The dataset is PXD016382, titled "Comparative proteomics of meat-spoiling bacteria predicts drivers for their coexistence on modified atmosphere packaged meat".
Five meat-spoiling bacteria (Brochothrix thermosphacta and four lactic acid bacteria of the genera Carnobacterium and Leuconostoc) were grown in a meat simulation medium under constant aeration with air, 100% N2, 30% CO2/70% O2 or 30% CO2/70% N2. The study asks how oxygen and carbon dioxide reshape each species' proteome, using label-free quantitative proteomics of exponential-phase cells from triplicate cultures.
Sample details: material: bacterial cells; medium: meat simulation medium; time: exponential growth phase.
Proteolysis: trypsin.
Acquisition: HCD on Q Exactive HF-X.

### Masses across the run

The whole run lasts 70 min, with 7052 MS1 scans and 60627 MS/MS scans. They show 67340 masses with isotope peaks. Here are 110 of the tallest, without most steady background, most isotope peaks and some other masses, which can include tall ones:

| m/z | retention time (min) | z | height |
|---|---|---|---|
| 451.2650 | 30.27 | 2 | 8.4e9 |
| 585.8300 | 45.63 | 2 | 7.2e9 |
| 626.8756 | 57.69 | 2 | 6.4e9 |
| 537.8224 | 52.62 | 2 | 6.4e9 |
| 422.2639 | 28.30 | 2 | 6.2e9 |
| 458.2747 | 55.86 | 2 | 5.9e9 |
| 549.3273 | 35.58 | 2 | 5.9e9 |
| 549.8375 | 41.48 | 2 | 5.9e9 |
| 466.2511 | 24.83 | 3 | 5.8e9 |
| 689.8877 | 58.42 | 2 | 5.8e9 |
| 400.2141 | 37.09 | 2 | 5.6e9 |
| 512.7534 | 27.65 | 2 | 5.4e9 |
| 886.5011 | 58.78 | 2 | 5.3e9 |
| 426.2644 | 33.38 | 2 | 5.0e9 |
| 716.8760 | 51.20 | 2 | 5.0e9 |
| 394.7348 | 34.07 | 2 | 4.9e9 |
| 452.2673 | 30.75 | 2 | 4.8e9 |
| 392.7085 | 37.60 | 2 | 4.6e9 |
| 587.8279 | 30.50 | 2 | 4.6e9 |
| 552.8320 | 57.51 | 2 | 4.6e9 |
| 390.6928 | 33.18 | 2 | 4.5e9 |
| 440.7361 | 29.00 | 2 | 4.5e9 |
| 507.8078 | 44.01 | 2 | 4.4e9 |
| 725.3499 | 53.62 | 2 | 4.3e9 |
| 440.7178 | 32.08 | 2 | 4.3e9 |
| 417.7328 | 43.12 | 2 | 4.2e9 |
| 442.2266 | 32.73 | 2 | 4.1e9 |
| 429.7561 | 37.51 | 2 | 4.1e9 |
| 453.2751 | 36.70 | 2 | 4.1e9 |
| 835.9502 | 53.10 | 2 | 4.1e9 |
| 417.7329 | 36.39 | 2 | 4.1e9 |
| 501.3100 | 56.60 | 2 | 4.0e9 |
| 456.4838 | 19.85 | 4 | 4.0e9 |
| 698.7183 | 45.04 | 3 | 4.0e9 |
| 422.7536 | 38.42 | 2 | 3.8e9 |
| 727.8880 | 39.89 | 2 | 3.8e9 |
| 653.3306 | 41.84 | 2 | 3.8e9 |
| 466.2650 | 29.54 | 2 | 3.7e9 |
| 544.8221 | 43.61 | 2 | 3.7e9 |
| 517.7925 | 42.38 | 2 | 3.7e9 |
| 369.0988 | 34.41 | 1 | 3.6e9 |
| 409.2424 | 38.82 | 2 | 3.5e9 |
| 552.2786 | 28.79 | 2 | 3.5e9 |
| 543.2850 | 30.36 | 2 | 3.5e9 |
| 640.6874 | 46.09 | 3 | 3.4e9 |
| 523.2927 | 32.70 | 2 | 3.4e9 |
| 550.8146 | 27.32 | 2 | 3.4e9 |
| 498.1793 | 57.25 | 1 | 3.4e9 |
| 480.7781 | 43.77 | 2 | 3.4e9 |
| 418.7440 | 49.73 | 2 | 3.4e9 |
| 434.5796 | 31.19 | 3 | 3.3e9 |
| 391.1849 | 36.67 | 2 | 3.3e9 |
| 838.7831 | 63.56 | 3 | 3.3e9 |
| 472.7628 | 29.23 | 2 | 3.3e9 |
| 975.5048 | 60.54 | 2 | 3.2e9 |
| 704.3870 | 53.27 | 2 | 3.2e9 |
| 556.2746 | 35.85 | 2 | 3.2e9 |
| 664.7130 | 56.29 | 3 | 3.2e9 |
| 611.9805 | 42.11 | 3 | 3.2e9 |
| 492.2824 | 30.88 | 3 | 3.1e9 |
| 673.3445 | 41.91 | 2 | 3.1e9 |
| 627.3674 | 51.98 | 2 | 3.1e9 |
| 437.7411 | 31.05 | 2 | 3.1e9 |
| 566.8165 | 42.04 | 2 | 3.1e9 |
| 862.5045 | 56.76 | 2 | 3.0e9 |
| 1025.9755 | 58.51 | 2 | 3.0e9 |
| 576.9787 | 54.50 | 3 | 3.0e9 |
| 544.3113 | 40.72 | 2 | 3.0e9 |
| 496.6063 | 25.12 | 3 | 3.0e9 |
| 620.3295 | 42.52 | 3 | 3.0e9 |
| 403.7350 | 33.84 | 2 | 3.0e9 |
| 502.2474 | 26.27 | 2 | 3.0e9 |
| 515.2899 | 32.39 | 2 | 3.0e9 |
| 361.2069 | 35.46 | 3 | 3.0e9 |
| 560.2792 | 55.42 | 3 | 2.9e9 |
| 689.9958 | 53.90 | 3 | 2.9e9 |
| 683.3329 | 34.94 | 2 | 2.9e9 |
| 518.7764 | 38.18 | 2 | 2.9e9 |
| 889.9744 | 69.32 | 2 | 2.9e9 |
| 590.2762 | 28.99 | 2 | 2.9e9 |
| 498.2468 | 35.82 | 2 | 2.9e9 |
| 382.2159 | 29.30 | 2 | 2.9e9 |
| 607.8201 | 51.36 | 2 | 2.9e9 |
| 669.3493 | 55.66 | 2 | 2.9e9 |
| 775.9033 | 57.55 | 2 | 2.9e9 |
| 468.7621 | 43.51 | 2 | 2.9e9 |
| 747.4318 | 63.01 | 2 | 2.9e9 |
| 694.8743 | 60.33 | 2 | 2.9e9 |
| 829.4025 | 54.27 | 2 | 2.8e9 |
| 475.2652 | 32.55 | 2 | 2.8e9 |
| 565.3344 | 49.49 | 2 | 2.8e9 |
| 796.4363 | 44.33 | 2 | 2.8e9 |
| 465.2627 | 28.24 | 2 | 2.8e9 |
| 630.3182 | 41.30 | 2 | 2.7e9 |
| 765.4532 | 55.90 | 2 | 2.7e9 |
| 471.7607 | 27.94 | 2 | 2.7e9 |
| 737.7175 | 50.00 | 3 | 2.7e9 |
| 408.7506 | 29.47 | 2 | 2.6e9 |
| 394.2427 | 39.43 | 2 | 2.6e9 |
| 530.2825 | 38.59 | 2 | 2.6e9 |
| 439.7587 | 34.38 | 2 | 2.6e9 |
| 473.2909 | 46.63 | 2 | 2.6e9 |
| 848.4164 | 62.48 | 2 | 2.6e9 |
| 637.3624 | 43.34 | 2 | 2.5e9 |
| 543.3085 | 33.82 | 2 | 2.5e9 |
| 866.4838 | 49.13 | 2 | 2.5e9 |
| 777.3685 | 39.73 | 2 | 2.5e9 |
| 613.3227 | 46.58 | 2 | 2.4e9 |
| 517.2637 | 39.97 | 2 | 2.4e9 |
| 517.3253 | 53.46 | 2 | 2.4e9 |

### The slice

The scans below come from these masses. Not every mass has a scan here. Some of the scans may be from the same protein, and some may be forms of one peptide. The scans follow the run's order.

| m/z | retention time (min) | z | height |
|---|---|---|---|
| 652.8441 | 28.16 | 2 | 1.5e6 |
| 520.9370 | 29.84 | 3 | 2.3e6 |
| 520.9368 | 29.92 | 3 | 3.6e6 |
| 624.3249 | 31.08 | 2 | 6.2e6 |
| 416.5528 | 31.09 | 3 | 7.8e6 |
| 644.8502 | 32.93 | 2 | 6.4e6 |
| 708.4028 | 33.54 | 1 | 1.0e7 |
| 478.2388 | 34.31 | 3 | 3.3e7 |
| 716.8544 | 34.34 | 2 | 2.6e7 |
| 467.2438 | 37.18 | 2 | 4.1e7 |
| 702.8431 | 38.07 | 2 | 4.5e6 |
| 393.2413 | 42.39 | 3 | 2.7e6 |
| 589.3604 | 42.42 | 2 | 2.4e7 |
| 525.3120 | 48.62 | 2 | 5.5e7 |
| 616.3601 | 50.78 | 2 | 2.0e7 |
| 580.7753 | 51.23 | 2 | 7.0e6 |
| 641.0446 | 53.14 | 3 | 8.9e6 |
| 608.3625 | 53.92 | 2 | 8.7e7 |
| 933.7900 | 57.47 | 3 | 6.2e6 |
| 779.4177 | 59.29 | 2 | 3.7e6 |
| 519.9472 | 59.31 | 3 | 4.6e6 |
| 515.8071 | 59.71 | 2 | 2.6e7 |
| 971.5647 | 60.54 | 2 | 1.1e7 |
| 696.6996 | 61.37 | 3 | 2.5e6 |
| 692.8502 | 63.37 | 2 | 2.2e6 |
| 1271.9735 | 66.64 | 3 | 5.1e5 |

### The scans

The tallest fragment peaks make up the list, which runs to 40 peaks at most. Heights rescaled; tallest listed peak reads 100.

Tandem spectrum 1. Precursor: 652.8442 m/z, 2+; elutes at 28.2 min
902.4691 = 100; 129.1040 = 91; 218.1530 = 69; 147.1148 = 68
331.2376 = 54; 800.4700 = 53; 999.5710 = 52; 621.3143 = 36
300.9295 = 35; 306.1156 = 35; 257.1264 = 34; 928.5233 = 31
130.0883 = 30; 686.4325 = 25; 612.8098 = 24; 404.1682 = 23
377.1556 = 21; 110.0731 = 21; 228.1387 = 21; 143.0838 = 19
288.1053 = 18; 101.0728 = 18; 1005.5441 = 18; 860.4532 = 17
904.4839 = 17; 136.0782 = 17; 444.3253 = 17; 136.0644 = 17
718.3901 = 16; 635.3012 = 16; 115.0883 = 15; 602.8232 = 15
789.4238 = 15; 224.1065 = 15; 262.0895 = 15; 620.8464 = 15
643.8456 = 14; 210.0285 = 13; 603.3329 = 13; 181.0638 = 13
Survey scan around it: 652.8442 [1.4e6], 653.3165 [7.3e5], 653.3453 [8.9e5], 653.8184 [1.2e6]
Fragment annotation: 147.1148 is y(1)+, 218.1530 is y(2)+, 331.2376 is y(3)+, 444.3253 is y(4)+, 686.4325 is y(6)+, 800.4700 is y(7)+, 928.5233 is y(8)+, 999.5710 is y(9)+, 306.1156 is b(3)+, 377.1556 is b(4)+, 129.1040 is y(1)-H2O+, 130.0883 is y(1)-NH3+, 288.1053 is b(3)-H2O+, 620.8464 is p-CH4SO++, 643.8456 is p-H2O++, 101.0728 is imm(Q)
Possible identities:
  ASM[Oxidation]AQNNQIIAK	99%
From: Ribosomal RNA large subunit methyltransferase H (rlmH, A0AB35G204)

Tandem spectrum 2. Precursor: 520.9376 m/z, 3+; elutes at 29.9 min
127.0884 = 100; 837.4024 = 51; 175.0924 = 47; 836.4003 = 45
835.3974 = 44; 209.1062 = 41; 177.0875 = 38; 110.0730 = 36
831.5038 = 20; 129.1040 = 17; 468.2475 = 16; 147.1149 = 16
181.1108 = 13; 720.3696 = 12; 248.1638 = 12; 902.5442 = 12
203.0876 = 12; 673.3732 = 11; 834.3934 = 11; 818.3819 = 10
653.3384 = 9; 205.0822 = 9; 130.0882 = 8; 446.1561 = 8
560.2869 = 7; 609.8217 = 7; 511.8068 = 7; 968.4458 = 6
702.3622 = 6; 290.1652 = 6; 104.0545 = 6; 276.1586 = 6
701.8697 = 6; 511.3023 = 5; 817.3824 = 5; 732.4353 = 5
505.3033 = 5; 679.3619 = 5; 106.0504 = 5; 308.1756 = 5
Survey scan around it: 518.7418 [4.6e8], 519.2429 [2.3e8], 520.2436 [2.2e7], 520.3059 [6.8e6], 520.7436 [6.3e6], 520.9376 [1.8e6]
Fragment annotation: 147.1149 is y(1)+, 609.8217 is y(11)++, 653.3384 is y(12)++, 701.8697 is y(13)++, 129.1040 is y(1)-H2O+, 130.0882 is y(1)-NH3+, 110.0730 is imm(H)
Possible identities:
  ASPSSFASSDAHLRK	90%
From: Amino acid permease (KII88_07015, A0AB35G0R5)

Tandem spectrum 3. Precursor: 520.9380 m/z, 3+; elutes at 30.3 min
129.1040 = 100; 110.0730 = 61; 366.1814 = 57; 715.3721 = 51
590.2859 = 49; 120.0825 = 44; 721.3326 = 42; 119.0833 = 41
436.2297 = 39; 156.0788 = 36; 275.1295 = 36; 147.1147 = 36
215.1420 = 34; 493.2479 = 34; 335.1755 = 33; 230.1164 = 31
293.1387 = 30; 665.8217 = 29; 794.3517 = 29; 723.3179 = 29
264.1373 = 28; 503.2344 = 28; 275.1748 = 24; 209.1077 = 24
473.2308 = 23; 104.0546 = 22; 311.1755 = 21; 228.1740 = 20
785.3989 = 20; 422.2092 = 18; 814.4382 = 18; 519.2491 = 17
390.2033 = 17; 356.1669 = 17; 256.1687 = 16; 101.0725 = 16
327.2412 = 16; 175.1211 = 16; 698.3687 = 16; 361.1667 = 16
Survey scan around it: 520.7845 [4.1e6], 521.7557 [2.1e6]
Fragment annotation: 175.1211 is y(1)+, 698.3687 is y(6)+, 785.3989 is y(7)+, 493.2479 is y(9)-H2O++, 110.0730 is imm(H), 120.0825 is imm(F)
Possible identities:
  KASPSSFASSDAHLR	55%
From: Amino acid permease (KII88_07015, A0AB35G0R5), if the peptide is right

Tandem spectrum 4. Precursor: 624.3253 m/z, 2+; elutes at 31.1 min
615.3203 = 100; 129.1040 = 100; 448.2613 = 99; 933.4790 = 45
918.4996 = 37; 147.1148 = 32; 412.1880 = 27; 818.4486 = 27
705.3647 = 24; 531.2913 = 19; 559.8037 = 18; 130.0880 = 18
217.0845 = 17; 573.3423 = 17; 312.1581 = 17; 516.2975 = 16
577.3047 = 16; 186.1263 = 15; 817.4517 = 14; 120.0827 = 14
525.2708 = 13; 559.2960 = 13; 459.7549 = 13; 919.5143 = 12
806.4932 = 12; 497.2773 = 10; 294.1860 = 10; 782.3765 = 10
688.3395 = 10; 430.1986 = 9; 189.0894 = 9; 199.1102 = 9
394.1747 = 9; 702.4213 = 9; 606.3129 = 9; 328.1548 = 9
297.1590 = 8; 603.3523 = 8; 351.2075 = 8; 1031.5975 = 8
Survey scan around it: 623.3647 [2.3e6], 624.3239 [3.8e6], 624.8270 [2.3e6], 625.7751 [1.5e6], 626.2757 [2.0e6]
Fragment annotation: 147.1148 is y(1)+, 294.1860 is y(2)+, 351.2075 is y(3)+, 448.2613 is y(4)+, 577.3047 is y(5)+, 705.3647 is y(6)+, 818.4486 is y(7)+, 933.4790 is y(8)+, 531.2913 is y(9)++, 559.8037 is y(10)++, 430.1986 is b(4)+, 129.1040 is y(1)-H2O+, 130.0880 is y(1)-NH3+, 559.2960 is y(5)-H2O+, 688.3395 is y(6)-NH3+, 297.1590 is b(3)-H2O+, 412.1880 is b(4)-H2O+, 525.2708 is b(5)-H2O+, 782.3765 is b(7)-H2O+, 615.3203 is p-H2O++, 186.1263 is int GK, 120.0827 is imm(F)
Possible identities:
  EGKDIQEPGFK	99%
From: Amino acid permease (KII88_07015, A0AB35G0R5)
Probable second peptide in the scan: DTITDVKDNVK (2+, m/z 624.33): 217.0845 is b(2)+, 603.3523 is y(5)+, 702.4213 is y(6)+, 817.4517 is y(7)+, 918.4996 is y(8)+

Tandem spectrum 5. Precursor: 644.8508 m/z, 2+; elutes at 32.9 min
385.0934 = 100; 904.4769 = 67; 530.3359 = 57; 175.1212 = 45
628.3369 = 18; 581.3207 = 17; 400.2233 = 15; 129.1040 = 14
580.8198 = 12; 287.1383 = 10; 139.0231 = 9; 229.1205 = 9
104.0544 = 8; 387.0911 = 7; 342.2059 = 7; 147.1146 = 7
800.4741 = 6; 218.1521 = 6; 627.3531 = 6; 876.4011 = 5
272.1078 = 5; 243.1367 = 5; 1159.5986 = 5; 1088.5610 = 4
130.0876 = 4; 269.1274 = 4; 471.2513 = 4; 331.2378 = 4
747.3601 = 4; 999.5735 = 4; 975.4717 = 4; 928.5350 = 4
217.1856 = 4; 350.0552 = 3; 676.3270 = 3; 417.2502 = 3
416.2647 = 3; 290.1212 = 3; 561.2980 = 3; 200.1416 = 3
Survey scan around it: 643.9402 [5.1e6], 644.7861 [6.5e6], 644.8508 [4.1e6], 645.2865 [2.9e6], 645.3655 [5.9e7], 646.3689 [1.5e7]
Against scan 1, the neutral mass is about 15.99 Da lighter. The peaks in common include scan 1's y(1)+, y(2)+, y(3)+, y(7)+, y(8)+ and y(9)+. Shifted by that mass: that scan's b(3)+ to 290.1212.
Fragment annotation: 147.1146 is y(1)+, 218.1521 is y(2)+, 331.2378 is y(3)+, 800.4741 is y(7)+, 928.5350 is y(8)+, 999.5735 is y(9)+, 290.1212 is b(3)+, 129.1040 is y(1)-H2O+, 130.0876 is y(1)-NH3+, 272.1078 is b(3)-H2O+, 104.0544 is imm(M)
Possible identities:
  ASMAQNNQIIAK	90%
From: Ribosomal RNA large subunit methyltransferase H (rlmH, A0AB35G204)
Probable second peptide in the scan: KALVEADGDLEK (2+, m/z 644.35): 200.1416 is b(2)+, 561.2980 is y(5)+, 676.3270 is y(6)+, 747.3601 is y(7)+, 876.4011 is y(8)+, 975.4717 is y(9)+, 1088.5610 is y(10)+, 1159.5986 is y(11)+

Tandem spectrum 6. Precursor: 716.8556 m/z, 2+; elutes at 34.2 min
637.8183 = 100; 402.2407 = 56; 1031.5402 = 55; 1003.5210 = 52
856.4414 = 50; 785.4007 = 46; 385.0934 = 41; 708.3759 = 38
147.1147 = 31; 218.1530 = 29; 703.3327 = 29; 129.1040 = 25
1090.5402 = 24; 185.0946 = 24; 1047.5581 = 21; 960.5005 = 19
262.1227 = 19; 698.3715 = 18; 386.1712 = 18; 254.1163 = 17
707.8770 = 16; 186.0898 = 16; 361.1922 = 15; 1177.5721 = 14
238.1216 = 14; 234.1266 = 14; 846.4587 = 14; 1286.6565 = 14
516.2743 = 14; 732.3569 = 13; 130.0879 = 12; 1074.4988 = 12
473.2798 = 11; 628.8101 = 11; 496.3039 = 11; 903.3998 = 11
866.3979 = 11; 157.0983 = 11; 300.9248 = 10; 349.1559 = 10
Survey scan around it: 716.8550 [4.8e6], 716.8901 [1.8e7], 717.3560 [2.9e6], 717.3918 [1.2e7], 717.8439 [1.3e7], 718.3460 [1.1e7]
Fragment annotation: 496.3039 is y(4)+, 698.3715 is y(6)+, 785.4007 is y(7)+, 856.4414 is y(8)+, 1003.5210 is y(9)+, 1090.5402 is y(10)+, 1177.5721 is y(11)+, 637.8183 is y(12)++, 628.8101 is y(12)-H2O++, 238.1216 is b(3)-H2O+
Possible identities:
  ASPSSFASSDAHLR	99%
From: Amino acid permease (KII88_07015, A0AB35G0R5)

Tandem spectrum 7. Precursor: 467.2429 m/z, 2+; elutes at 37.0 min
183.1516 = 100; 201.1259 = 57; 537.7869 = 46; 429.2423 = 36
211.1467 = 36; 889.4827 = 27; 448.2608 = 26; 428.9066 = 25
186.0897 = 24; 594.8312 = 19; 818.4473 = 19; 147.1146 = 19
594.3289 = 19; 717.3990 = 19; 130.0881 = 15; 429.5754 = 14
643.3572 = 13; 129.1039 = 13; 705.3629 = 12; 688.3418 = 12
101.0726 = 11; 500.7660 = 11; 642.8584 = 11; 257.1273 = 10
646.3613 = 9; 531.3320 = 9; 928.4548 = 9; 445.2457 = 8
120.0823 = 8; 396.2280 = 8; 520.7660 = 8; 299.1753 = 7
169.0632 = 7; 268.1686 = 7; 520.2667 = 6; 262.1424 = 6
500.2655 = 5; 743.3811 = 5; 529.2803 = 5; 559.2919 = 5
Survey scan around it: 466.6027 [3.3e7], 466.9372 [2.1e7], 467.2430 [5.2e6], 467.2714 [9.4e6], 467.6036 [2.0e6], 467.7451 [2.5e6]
Compared with scan 4, this peptide measures about 314.16 Da lighter. Shared peaks include scan 4's y(1)+, y(4)+, y(6)+ and y(7)+.
Fragment annotation: 147.1146 is y(1)+, 448.2608 is y(4)+, 705.3629 is y(6)+, 818.4473 is y(7)+, 129.1039 is y(1)-H2O+, 130.0881 is y(1)-NH3+, 559.2919 is y(5)-H2O+, 688.3418 is y(6)-NH3+, 201.1259 is a(2)+, 120.0823 is imm(F)
Possible identities:
  DIQEPGFK	99%
From: Amino acid permease (KII88_07015, A0AB35G0R5)

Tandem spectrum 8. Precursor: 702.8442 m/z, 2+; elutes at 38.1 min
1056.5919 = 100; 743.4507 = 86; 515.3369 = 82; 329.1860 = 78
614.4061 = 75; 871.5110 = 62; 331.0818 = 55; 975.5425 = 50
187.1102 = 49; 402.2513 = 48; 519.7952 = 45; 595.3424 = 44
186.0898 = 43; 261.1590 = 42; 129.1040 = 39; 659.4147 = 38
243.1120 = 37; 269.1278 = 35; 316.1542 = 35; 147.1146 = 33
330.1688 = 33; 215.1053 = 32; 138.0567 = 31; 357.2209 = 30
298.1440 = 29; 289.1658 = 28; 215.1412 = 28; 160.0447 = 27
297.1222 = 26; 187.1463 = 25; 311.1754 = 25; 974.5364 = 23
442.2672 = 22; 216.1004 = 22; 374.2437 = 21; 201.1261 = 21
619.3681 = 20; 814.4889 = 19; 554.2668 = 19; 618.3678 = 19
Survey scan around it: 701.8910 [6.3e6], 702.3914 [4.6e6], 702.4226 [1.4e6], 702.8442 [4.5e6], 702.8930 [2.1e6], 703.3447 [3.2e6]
Fragment annotation: -
Possible identities: unidentified

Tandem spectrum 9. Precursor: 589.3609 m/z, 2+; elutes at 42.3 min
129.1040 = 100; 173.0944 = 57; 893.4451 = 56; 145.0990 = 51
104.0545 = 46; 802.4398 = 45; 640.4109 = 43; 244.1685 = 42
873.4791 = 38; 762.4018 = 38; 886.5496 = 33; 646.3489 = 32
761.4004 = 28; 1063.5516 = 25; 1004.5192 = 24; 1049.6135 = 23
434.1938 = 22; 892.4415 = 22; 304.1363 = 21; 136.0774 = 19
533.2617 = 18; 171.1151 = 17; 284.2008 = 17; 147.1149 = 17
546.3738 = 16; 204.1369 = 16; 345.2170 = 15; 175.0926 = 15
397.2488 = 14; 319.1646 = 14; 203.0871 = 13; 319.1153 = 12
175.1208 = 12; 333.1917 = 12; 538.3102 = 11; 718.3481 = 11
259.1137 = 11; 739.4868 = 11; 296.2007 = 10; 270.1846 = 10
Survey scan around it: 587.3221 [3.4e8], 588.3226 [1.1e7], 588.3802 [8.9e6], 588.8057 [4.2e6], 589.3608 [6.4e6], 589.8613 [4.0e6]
Fragment annotation: 147.1149 is y(1)+, 244.1685 is y(2)+, 345.2170 is y(3)+, 640.4109 is y(6)+, 739.4868 is y(7)+, 886.5496 is y(8)+, 1049.6135 is y(9)+, 538.3102 is b(4)+, 129.1040 is y(1)-H2O+, 136.0774 is imm(Y)
Possible identities:
  KYFVPVVTPK	99%
From: 2-dehydropantoate 2-reductase (C122C_0393, A0ABM9V1S5)
Probable second peptide in the scan: TAMAGVLVDDGK (2+, m/z 588.81): 173.0944 is b(2)+, 204.1369 is y(2)+, 304.1363 is b(3)+, 319.1646 is y(3)+, 434.1938 is y(4)+, 533.2617 is y(5)+, 646.3489 is y(6)+, 802.4398 is y(8)+, 873.4791 is y(9)+, 1004.5192 is y(10)+

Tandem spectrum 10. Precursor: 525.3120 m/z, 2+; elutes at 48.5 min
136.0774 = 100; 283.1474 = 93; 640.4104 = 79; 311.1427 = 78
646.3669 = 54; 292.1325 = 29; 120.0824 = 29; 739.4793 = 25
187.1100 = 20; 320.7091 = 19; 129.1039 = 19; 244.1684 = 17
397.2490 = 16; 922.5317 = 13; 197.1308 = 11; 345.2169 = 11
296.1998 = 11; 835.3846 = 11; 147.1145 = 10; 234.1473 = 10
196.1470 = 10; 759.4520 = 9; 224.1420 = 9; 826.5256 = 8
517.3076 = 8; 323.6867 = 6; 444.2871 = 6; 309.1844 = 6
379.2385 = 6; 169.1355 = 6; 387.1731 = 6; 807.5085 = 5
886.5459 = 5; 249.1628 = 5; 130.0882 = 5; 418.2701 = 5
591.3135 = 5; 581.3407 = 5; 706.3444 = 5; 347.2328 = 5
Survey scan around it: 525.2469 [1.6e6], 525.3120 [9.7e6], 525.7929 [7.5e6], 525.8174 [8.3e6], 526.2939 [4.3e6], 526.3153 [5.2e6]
Compared with scan 9, the neutral mass is about 128.10 Da lighter. Shared peaks include that scan's y(1)+, y(2)+, y(3)+, y(6)+, y(7)+ and y(8)+.
Fragment annotation: 147.1145 is y(1)+, 244.1684 is y(2)+, 345.2169 is y(3)+, 444.2871 is y(4)+, 640.4104 is y(6)+, 320.7091 is y(6)++, 739.4793 is y(7)+, 886.5459 is y(8)+, 311.1427 is b(2)+, 129.1039 is y(1)-H2O+, 130.0882 is y(1)-NH3+, 283.1474 is a(2)+, 169.1355 is int VP-CO, 197.1308 is int VP, 296.1998 is int VPV, 397.2490 is int PVVT, 120.0824 is imm(F), 136.0774 is imm(Y)
Possible identities:
  YFVPVVTPK	99%
From: 2-dehydropantoate 2-reductase (C122C_0393, A0ABM9V1S5)
Probable second peptide in the scan: AGYLPMSALK (2+, m/z 525.79): 292.1325 is b(3)+, 418.2701 is y(4)+, 646.3669 is y(6)+, 759.4520 is y(7)+

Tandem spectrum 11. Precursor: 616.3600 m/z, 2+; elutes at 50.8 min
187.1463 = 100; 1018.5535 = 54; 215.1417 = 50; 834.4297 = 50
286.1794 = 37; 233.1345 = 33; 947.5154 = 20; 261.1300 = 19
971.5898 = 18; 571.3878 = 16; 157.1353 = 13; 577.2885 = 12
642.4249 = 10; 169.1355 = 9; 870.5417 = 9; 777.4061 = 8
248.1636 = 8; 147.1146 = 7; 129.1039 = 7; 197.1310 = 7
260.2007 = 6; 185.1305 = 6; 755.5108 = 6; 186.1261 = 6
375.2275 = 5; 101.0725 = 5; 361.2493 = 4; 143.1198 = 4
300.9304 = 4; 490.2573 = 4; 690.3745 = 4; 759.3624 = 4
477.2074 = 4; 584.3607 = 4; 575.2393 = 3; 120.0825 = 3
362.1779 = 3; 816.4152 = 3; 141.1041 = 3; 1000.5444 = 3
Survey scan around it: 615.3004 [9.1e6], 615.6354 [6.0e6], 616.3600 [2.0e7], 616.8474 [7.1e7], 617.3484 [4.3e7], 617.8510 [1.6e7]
Fragment annotation: 147.1146 is y(1)+, 248.1636 is y(2)+, 361.2493 is y(3)+, 571.3878 is y(5)+, 642.4249 is y(6)+, 755.5108 is y(7)+, 870.5417 is y(8)+, 971.5898 is y(9)+, 261.1300 is b(2)+, 362.1779 is b(3)+, 477.2074 is b(4)+, 129.1039 is y(1)-H2O+, 197.1310 is b(2)-CH4SO+, 233.1345 is a(2)+, 584.3607 is p-CH4SO++
Possible identities:
  M[Oxidation]LTDIAPIITK	99%
From: 2-dehydropantoate 2-reductase (C122C_0393, A0ABM9V1S5)
Probable second peptide in the scan: TIAIGSISDDLK (2+, m/z 616.85): 215.1417 is b(2)+, 260.2007 is y(2)+, 286.1794 is b(3)+, 375.2275 is y(3)+, 490.2573 is y(4)+, 577.2885 is y(5)+, 690.3745 is y(6)+, 777.4061 is y(7)+, 834.4297 is y(8)+, 947.5154 is y(9)+, 1018.5535 is y(10)+

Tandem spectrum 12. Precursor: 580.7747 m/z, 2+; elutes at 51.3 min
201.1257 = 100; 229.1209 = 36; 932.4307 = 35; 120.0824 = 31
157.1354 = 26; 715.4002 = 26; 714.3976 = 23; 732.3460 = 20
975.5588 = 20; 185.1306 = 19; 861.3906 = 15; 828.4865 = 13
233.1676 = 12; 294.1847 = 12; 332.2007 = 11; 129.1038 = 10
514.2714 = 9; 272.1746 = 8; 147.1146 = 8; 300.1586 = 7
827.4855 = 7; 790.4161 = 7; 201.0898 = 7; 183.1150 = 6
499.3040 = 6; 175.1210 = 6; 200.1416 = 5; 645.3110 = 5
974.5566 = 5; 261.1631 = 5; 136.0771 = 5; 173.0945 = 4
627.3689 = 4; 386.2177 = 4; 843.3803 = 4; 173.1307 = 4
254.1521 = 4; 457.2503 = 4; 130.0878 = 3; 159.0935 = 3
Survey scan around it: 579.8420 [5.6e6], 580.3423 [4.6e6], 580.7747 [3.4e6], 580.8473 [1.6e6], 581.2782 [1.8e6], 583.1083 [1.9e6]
Fragment annotation: 147.1146 is y(1)+, 294.1847 is y(2)+, 457.2503 is y(3)+, 514.2714 is y(4)+, 645.3110 is y(5)+, 732.3460 is y(6)+, 861.3906 is y(7)+, 932.4307 is y(8)+, 229.1209 is b(2)+, 300.1586 is b(3)+, 129.1038 is y(1)-H2O+, 130.0878 is y(1)-NH3+, 843.3803 is y(7)-H2O+, 201.1257 is a(2)+, 157.1354 is int LA-CO, 173.0945 is int AE-CO, 185.1306 is int LA, 201.0898 is int AE, 120.0824 is imm(F), 136.0771 is imm(Y)
Possible identities:
  DLAESMGYFK	99%
From: LacI family DNA-binding transcriptional regulator (KII88_07540, A0AB35G0J1)

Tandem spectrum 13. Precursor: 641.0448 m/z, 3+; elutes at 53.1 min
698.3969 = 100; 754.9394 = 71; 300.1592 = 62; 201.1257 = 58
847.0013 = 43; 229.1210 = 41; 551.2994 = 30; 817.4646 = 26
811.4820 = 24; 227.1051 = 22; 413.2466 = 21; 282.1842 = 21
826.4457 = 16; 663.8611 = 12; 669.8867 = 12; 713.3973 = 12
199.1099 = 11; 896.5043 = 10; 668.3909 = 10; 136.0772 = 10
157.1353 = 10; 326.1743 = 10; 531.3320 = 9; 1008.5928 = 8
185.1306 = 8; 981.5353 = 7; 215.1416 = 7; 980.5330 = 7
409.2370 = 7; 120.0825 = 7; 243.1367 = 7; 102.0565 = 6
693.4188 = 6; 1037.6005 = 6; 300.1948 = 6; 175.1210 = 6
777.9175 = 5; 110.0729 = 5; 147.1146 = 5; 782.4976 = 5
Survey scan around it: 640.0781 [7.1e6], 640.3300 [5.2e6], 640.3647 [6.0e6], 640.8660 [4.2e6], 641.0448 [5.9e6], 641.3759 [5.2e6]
Fragment annotation: 175.1210 is y(1)+, 782.4976 is y(7)+, 1008.5928 is y(9)+, 669.8867 is y(12)++, 698.3969 is y(13)++, 754.9394 is y(14)++, 811.4820 is y(15)++, 847.0013 is y(16)++, 229.1210 is b(2)+, 300.1592 is b(3)+, 413.2466 is b(4)+, 817.4646 is b(16)++, 201.1257 is a(2)+, 157.1353 is int IA-CO, 185.1306 is int IA, 199.1099 is int PE-CO, 227.1051 is int PE, 102.0565 is imm(E)
Possible identities:
  DIALIGSSRPEPIVANLR	99%
From: LacI family DNA-binding transcriptional regulator (KII88_07540, A0AB35G0J1)

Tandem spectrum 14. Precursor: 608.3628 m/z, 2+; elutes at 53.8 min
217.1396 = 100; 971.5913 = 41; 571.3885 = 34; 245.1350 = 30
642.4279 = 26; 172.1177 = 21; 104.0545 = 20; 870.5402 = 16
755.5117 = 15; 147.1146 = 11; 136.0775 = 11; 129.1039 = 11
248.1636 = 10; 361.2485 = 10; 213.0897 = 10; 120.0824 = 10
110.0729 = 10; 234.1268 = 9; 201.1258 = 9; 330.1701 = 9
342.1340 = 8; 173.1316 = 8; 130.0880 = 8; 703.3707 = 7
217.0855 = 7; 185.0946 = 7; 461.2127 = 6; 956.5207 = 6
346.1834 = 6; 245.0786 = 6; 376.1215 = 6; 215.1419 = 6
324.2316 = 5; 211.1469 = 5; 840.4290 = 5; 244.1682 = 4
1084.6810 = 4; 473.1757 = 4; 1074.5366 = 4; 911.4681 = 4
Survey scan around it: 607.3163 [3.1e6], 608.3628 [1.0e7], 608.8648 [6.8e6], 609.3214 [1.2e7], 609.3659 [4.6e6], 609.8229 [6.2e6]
Against scan 11, this peptide measures about 15.99 Da lighter. Shared peaks include that scan's y(1)+, y(2)+, y(3)+, y(5)+, y(6)+, y(7)+, y(8)+ and y(9)+. Shifted by that mass: scan 11's b(2)+ to 245.1350, b(3)+ to 346.1834, b(4)+ to 461.2127.
Fragment annotation: 147.1146 is y(1)+, 248.1636 is y(2)+, 361.2485 is y(3)+, 571.3885 is y(5)+, 642.4279 is y(6)+, 755.5117 is y(7)+, 870.5402 is y(8)+, 971.5913 is y(9)+, 1084.6810 is y(10)+, 245.1350 is b(2)+, 346.1834 is b(3)+, 461.2127 is b(4)+, 129.1039 is y(1)-H2O+, 130.0880 is y(1)-NH3+, 217.1396 is a(2)+, 211.1469 is int PI, 215.1419 is int LT, 217.0855 is int TD, 324.2316 is int PII, 330.1701 is int LTD, 104.0545 is imm(M)
Possible identities:
  MLTDIAPIITK	99%
From: 2-dehydropantoate 2-reductase (C122C_0393, A0ABM9V1S5)

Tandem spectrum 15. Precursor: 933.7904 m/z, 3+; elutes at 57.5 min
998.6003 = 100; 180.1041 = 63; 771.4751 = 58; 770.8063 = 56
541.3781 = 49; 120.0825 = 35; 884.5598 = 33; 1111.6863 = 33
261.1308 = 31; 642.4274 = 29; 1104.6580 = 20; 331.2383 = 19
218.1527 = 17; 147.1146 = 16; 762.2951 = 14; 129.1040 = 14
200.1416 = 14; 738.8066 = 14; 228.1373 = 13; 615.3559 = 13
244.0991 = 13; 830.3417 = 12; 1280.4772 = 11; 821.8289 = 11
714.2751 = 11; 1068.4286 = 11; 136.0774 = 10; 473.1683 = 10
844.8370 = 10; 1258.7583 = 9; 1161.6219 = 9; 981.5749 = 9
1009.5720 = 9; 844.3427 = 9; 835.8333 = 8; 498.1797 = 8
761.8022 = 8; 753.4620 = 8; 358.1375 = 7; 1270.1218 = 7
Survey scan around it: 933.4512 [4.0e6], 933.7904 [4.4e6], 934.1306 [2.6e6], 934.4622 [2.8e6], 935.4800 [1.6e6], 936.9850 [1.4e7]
Fragment annotation: -
Possible identities: unknown

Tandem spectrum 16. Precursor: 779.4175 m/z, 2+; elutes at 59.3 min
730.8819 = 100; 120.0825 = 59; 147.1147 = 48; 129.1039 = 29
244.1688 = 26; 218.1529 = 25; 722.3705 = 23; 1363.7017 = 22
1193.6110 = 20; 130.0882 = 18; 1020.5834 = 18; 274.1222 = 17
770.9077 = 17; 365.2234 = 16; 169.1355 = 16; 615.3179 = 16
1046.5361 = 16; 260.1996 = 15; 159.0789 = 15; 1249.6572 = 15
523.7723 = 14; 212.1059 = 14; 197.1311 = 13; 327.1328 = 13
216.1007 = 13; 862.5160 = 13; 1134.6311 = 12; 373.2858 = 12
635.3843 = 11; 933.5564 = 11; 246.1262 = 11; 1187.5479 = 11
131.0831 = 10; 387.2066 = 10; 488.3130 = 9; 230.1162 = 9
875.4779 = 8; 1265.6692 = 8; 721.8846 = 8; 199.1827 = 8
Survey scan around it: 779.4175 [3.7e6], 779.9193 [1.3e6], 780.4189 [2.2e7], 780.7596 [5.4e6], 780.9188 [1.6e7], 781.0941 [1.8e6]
Fragment annotation: 147.1147 is y(1)+, 218.1529 is y(2)+, 365.2234 is y(3)+, 387.2066 is b(3)+, 615.3179 is b(5)+, 875.4779 is b(7)+, 1046.5361 is b(9)+, 523.7723 is b(9)++, 1193.6110 is b(10)+, 129.1039 is y(1)-H2O+, 130.0882 is y(1)-NH3+, 770.9077 is p-NH3++, 120.0825 is imm(F)
Possible identities:
  RTEIDFLNGFFAK	99%
From: 2-dehydropantoate 2-reductase (C122C_0393, A0ABM9V1S5)

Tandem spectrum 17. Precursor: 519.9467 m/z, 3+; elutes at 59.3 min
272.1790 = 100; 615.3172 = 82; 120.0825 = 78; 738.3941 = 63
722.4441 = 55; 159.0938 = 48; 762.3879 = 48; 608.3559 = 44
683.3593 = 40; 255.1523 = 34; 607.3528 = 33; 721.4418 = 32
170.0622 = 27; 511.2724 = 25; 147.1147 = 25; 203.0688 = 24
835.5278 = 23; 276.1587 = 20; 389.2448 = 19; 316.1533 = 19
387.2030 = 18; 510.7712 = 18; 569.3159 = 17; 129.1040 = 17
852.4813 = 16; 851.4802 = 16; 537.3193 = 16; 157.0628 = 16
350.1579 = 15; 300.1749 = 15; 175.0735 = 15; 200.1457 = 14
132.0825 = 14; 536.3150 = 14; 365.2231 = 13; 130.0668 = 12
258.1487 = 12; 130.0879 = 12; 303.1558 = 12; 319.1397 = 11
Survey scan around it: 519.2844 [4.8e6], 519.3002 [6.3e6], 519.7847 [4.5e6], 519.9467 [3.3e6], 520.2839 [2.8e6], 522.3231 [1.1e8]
The same neutral mass as scan 16, at another charge and at about the same time. Recurring here: that scan's b(3)+, b(5)+, y(1)+ and y(3)+.
Fragment annotation: 147.1147 is y(1)+, 365.2231 is y(3)+, 569.3159 is y(5)+, 683.3593 is y(6)+, 387.2030 is b(3)+, 615.3172 is b(5)+, 762.3879 is b(6)+, 129.1040 is y(1)-H2O+, 130.0879 is y(1)-NH3+, 120.0825 is imm(F)
Possible identities:
  RTEIDFLNGFFAK	99%
From: 2-dehydropantoate 2-reductase (C122C_0393, A0ABM9V1S5)
Probable second peptide in the scan: WIMAFLEK (2+, m/z 519.28): 276.1587 is y(2)+, 300.1749 is b(2)+, 389.2448 is y(3)+, 536.3150 is y(4)+, 607.3528 is y(5)+, 738.3941 is y(6)+, 851.4802 is y(7)+

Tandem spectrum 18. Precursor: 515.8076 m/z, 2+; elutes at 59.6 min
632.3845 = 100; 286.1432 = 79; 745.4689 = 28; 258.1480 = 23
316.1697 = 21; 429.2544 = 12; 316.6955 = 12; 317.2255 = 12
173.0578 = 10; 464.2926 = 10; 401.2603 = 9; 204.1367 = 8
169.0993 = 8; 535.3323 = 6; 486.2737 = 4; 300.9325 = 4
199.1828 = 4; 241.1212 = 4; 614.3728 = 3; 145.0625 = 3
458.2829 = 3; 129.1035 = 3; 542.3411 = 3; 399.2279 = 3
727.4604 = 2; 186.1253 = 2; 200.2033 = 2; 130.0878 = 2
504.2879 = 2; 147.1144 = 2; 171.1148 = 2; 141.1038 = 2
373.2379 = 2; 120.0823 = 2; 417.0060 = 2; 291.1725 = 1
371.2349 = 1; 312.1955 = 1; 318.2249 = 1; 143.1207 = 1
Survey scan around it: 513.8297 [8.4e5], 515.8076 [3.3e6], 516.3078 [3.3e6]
Fragment annotation: 147.1144 is y(1)+, 204.1367 is y(2)+, 317.2255 is y(3)+, 464.2926 is y(4)+, 535.3323 is y(5)+, 632.3845 is y(6)+, 316.6955 is y(6)++, 745.4689 is y(7)+, 373.2379 is y(7)++, 173.0578 is b(2)+, 286.1432 is b(3)+, 399.2279 is b(4)+, 129.1035 is y(1)-H2O+, 130.0878 is y(1)-NH3+, 186.1253 is y(2)-H2O+, 145.0625 is a(2)+, 258.1480 is a(3)+, 371.2349 is a(4)+, 141.1038 is int PA-CO, 143.1207 is int GL-CO, 169.0993 is int PA, 171.1148 is int GL, 316.1697 is int PAF, 429.2544 is int LPAF, 486.2737 is int PAFLG, 120.0823 is imm(F)
Possible identities:
  DGLLPAFLGK	99%
From: Amino acid permease (KII88_07015, A0AB35G0R5)

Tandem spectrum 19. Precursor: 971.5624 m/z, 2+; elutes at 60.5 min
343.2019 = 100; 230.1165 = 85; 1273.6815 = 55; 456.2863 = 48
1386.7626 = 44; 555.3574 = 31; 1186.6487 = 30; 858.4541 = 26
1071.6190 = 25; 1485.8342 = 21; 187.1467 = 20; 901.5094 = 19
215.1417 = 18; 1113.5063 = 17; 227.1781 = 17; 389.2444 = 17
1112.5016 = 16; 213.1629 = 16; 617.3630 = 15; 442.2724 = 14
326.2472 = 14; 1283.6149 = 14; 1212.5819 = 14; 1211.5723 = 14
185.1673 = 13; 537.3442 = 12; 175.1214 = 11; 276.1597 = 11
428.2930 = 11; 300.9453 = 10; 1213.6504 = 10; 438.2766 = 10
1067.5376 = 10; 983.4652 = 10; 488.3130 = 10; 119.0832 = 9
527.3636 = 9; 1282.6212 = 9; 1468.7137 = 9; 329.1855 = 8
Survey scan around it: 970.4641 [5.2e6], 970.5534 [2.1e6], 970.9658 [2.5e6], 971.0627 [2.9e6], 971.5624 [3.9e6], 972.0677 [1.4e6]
Fragment annotation: 276.1597 is y(2)+, 389.2444 is y(3)+, 488.3130 is y(4)+, 617.3630 is y(5)+, 901.5094 is y(8)+, 1071.6190 is y(10)+, 1186.6487 is y(11)+, 1273.6815 is y(12)+, 1386.7626 is y(13)+, 1485.8342 is y(14)+, 230.1165 is b(2)+, 343.2019 is b(3)+, 456.2863 is b(4)+, 555.3574 is b(5)+, 438.2766 is b(4)-H2O+, 537.3442 is b(5)-H2O+, 428.2930 is a(4)+, 527.3636 is a(5)+, 185.1673 is int LV-CO, 213.1629 is int LV, 227.1781 is int LL, 326.2472 is int LLV
Possible identities:
  TQLLVLSN[Deamidated]GLGNIEVIEK via the M+1 peak	90%
From: 2-dehydropantoate 2-reductase (C122C_0393, A0ABM9V1S5)

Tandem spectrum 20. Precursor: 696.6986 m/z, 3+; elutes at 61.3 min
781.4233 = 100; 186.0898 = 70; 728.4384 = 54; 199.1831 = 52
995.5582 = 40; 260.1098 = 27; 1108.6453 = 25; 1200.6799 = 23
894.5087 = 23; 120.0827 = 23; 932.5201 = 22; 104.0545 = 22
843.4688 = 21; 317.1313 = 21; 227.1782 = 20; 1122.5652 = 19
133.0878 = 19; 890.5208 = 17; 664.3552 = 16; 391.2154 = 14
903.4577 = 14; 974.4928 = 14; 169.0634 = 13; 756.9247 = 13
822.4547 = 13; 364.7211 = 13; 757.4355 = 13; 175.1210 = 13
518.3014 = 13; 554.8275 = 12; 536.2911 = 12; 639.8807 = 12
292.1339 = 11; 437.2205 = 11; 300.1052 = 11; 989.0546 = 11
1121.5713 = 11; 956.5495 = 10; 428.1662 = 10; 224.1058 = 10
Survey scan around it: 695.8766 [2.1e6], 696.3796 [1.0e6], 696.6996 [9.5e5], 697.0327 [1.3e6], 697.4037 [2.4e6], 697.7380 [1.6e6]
Fragment annotation: 175.1210 is y(1)+, 781.4233 is y(6)+, 391.2154 is y(6)++, 894.5087 is y(7)+, 995.5582 is y(8)+, 1108.6453 is y(9)+, 554.8275 is y(9)++, 639.8807 is y(11)++, 756.9247 is y(13)++, 822.4547 is y(14)++, 186.0898 is b(2)+, 317.1313 is b(3)+, 169.0634 is b(2)-NH3+, 300.1052 is b(3)-NH3+, 428.1662 is b(4)-NH3+, 260.1098 is int MQ, 292.1339 is int SFG, 104.0545 is imm(M), 120.0827 is imm(F)
Possible identities:
  ANMQMSFGLLTLPHQLMR	99%
From: Ribosomal RNA large subunit methyltransferase H (rlmH, A0AB35G204)
Probable second peptide in the scan: IIADLHVQPFIDPLTEIR (3+, m/z 697.40): 227.1782 is b(2)+, 518.3014 is y(4)+, 728.4384 is y(6)+, 843.4688 is y(7)+, 890.5208 is b(8)+, 956.5495 is y(8)+, 1200.6799 is y(10)+

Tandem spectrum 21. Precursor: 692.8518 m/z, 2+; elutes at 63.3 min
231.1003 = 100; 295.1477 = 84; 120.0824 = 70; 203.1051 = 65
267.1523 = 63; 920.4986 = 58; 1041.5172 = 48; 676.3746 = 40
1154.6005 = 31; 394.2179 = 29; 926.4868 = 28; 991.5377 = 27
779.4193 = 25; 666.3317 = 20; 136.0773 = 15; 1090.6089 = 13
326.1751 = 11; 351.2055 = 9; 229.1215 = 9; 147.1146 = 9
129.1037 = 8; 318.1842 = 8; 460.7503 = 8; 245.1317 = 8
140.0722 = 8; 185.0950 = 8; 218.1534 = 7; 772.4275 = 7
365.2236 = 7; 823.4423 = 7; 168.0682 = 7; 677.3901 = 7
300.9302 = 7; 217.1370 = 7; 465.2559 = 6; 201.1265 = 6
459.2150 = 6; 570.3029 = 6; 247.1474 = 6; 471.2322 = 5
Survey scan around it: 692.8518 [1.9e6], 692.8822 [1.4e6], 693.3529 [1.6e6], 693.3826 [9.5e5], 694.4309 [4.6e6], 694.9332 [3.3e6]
Compared with scan 16, this peptide measures about 173.13 Da lighter. Shared peaks include that scan's y(1)+, y(2)+ and y(3)+.
Fragment annotation: 147.1146 is y(1)+, 218.1534 is y(2)+, 365.2236 is y(3)+, 666.3317 is y(6)+, 779.4193 is y(7)+, 926.4868 is y(8)+, 1041.5172 is y(9)+, 1154.6005 is y(10)+, 231.1003 is b(2)+, 459.2150 is b(4)+, 129.1037 is y(1)-H2O+, 201.1265 is y(2)-NH3+, 326.1751 is b(3)-H2O+, 203.1051 is a(2)+, 229.1215 is int ID, 267.1523 is int FF-CO, 295.1477 is int FF, 120.0824 is imm(F)
Possible identities:
  TEIDFLN[Ammonia-loss]GFFAK	70%
From: 2-dehydropantoate 2-reductase (C122C_0393, A0ABM9V1S5), if the peptide is right

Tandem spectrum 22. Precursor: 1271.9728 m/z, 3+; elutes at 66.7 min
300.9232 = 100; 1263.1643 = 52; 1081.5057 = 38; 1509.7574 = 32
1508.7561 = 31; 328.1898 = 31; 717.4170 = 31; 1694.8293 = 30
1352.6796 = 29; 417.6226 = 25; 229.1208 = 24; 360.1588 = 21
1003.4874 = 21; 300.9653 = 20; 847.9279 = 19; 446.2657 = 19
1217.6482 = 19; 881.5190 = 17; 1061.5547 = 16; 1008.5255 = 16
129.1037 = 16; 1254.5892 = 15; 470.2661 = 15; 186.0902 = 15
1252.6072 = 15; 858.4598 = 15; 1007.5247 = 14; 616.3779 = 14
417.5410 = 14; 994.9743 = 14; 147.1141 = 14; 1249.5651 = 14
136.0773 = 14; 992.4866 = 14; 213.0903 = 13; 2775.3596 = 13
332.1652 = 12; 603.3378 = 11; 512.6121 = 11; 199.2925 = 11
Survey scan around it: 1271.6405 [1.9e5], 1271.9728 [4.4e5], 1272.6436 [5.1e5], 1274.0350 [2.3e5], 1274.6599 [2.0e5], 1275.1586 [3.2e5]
Fragment annotation: 147.1141 is y(1)+, 446.2657 is y(4)+, 616.3779 is y(6)+, 717.4170 is y(7)+, 1008.5255 is y(9)+, 1352.6796 is y(12)+, 1508.7561 is y(14)+, 1694.8293 is y(15)+, 847.9279 is y(15)++, 186.0902 is b(2)+, 1003.4874 is b(18)++, 129.1037 is y(1)-H2O+, 1081.5057 is b(10)-NH3+, 994.9743 is b(18)-NH3++, 360.1588 is int PDF, 136.0773 is imm(Y), 1509.7574 is y(14)+ M+1
Possible identities:
  QGFIN[Deamidated]ALSEHGITYNPDFIWGVENTYQTGLDAIK via the M+1 peak	60%
  QGFINALSEHGITYN[Deamidated]PDFIWGVENTYQTGLDAIK via the M+1 peak	15%
  QGFINALSEHGITYNPDFIWGVENTYQTGLDAIK via the M+2 peak	10%
From: LacI family DNA-binding transcriptional regulator (KII88_07540, A0AB35G0J1)

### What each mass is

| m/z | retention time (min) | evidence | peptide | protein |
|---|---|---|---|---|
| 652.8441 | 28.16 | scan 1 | ASM[Oxidation]AQNNQIIAK | rlmH |
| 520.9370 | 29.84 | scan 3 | KASPSSFASSDAHLR (uncertain) | Amino acid permease (A0AB35G0R5), if the peptide is right |
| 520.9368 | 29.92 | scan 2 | ASPSSFASSDAHLRK | Amino acid permease (A0AB35G0R5) |
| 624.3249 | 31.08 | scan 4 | EGKDIQEPGFK | Amino acid permease (A0AB35G0R5) |
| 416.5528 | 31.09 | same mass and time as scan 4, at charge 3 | EGKDIQEPGFK | Amino acid permease (A0AB35G0R5) |
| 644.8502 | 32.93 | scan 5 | ASMAQNNQIIAK | rlmH |
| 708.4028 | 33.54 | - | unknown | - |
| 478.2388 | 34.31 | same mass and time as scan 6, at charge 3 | ASPSSFASSDAHLR | Amino acid permease (A0AB35G0R5) |
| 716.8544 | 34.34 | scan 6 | ASPSSFASSDAHLR | Amino acid permease (A0AB35G0R5) |
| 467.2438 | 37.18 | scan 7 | DIQEPGFK | Amino acid permease (A0AB35G0R5) |
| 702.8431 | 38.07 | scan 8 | unknown | - |
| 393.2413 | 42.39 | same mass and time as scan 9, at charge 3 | KYFVPVVTPK | 2-dehydropantoate 2-reductase (A0ABM9V1S5) |
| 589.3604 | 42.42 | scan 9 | KYFVPVVTPK | 2-dehydropantoate 2-reductase (A0ABM9V1S5) |
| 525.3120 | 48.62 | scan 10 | YFVPVVTPK | 2-dehydropantoate 2-reductase (A0ABM9V1S5) |
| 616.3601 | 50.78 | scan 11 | M[Oxidation]LTDIAPIITK | 2-dehydropantoate 2-reductase (A0ABM9V1S5) |
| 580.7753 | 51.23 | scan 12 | DLAESMGYFK | LacI family DNA-binding transcriptional regulator (A0AB35G0J1) |
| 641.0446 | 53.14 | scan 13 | DIALIGSSRPEPIVANLR | LacI family DNA-binding transcriptional regulator (A0AB35G0J1) |
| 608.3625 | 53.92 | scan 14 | MLTDIAPIITK | 2-dehydropantoate 2-reductase (A0ABM9V1S5) |
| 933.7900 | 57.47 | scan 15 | unknown | - |
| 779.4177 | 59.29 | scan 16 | RTEIDFLNGFFAK | 2-dehydropantoate 2-reductase (A0ABM9V1S5) |
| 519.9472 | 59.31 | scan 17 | RTEIDFLNGFFAK | 2-dehydropantoate 2-reductase (A0ABM9V1S5) |
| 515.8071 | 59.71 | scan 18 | DGLLPAFLGK | Amino acid permease (A0AB35G0R5) |
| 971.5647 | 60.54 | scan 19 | TQLLVLSN[Deamidated]GLGNIEVIEK via the M+1 peak | 2-dehydropantoate 2-reductase (A0ABM9V1S5) |
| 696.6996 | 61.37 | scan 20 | ANMQMSFGLLTLPHQLMR | rlmH |
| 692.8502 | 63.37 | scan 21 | TEIDFLN[Ammonia-loss]GFFAK (uncertain) | 2-dehydropantoate 2-reductase (A0ABM9V1S5), if the peptide is right |
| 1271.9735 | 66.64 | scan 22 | QGFIN[Deamidated]ALSEHGITYNPDFIWGVENTYQTGLDAIK via the M+1 peak (uncertain) | LacI family DNA-binding transcriptional regulator (A0AB35G0J1) |

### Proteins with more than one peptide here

- Scans 1, 5 and 20: 2 peptides of Ribosomal RNA large subunit methyltransferase H (rlmH, A0AB35G204). These scans cover residues 47-58 and 121-138 of its 159 residues.
- Scans 2, 4, 6, 7 and 18: 5 peptides of Amino acid permease (KII88_07015, A0AB35G0R5). These scans cover residues 14-28, 347-356 and 412-422 of its 476 residues. Scan 3 may belong here too.
- Scans 9, 10, 11, 14, 16, 17 and 19: 5 peptides of 2-dehydropantoate 2-reductase (C122C_0393, A0ABM9V1S5). These scans cover residues 55-64, 85-95, 97-114 and 266-278 of its 317 residues. Scan 21 may belong here too.
- Scans 12, 13 and 22: 3 peptides of LacI family DNA-binding transcriptional regulator (KII88_07540, A0AB35G0J1). These scans cover residues 39-48, 178-195 and 197-230 of its 336 residues.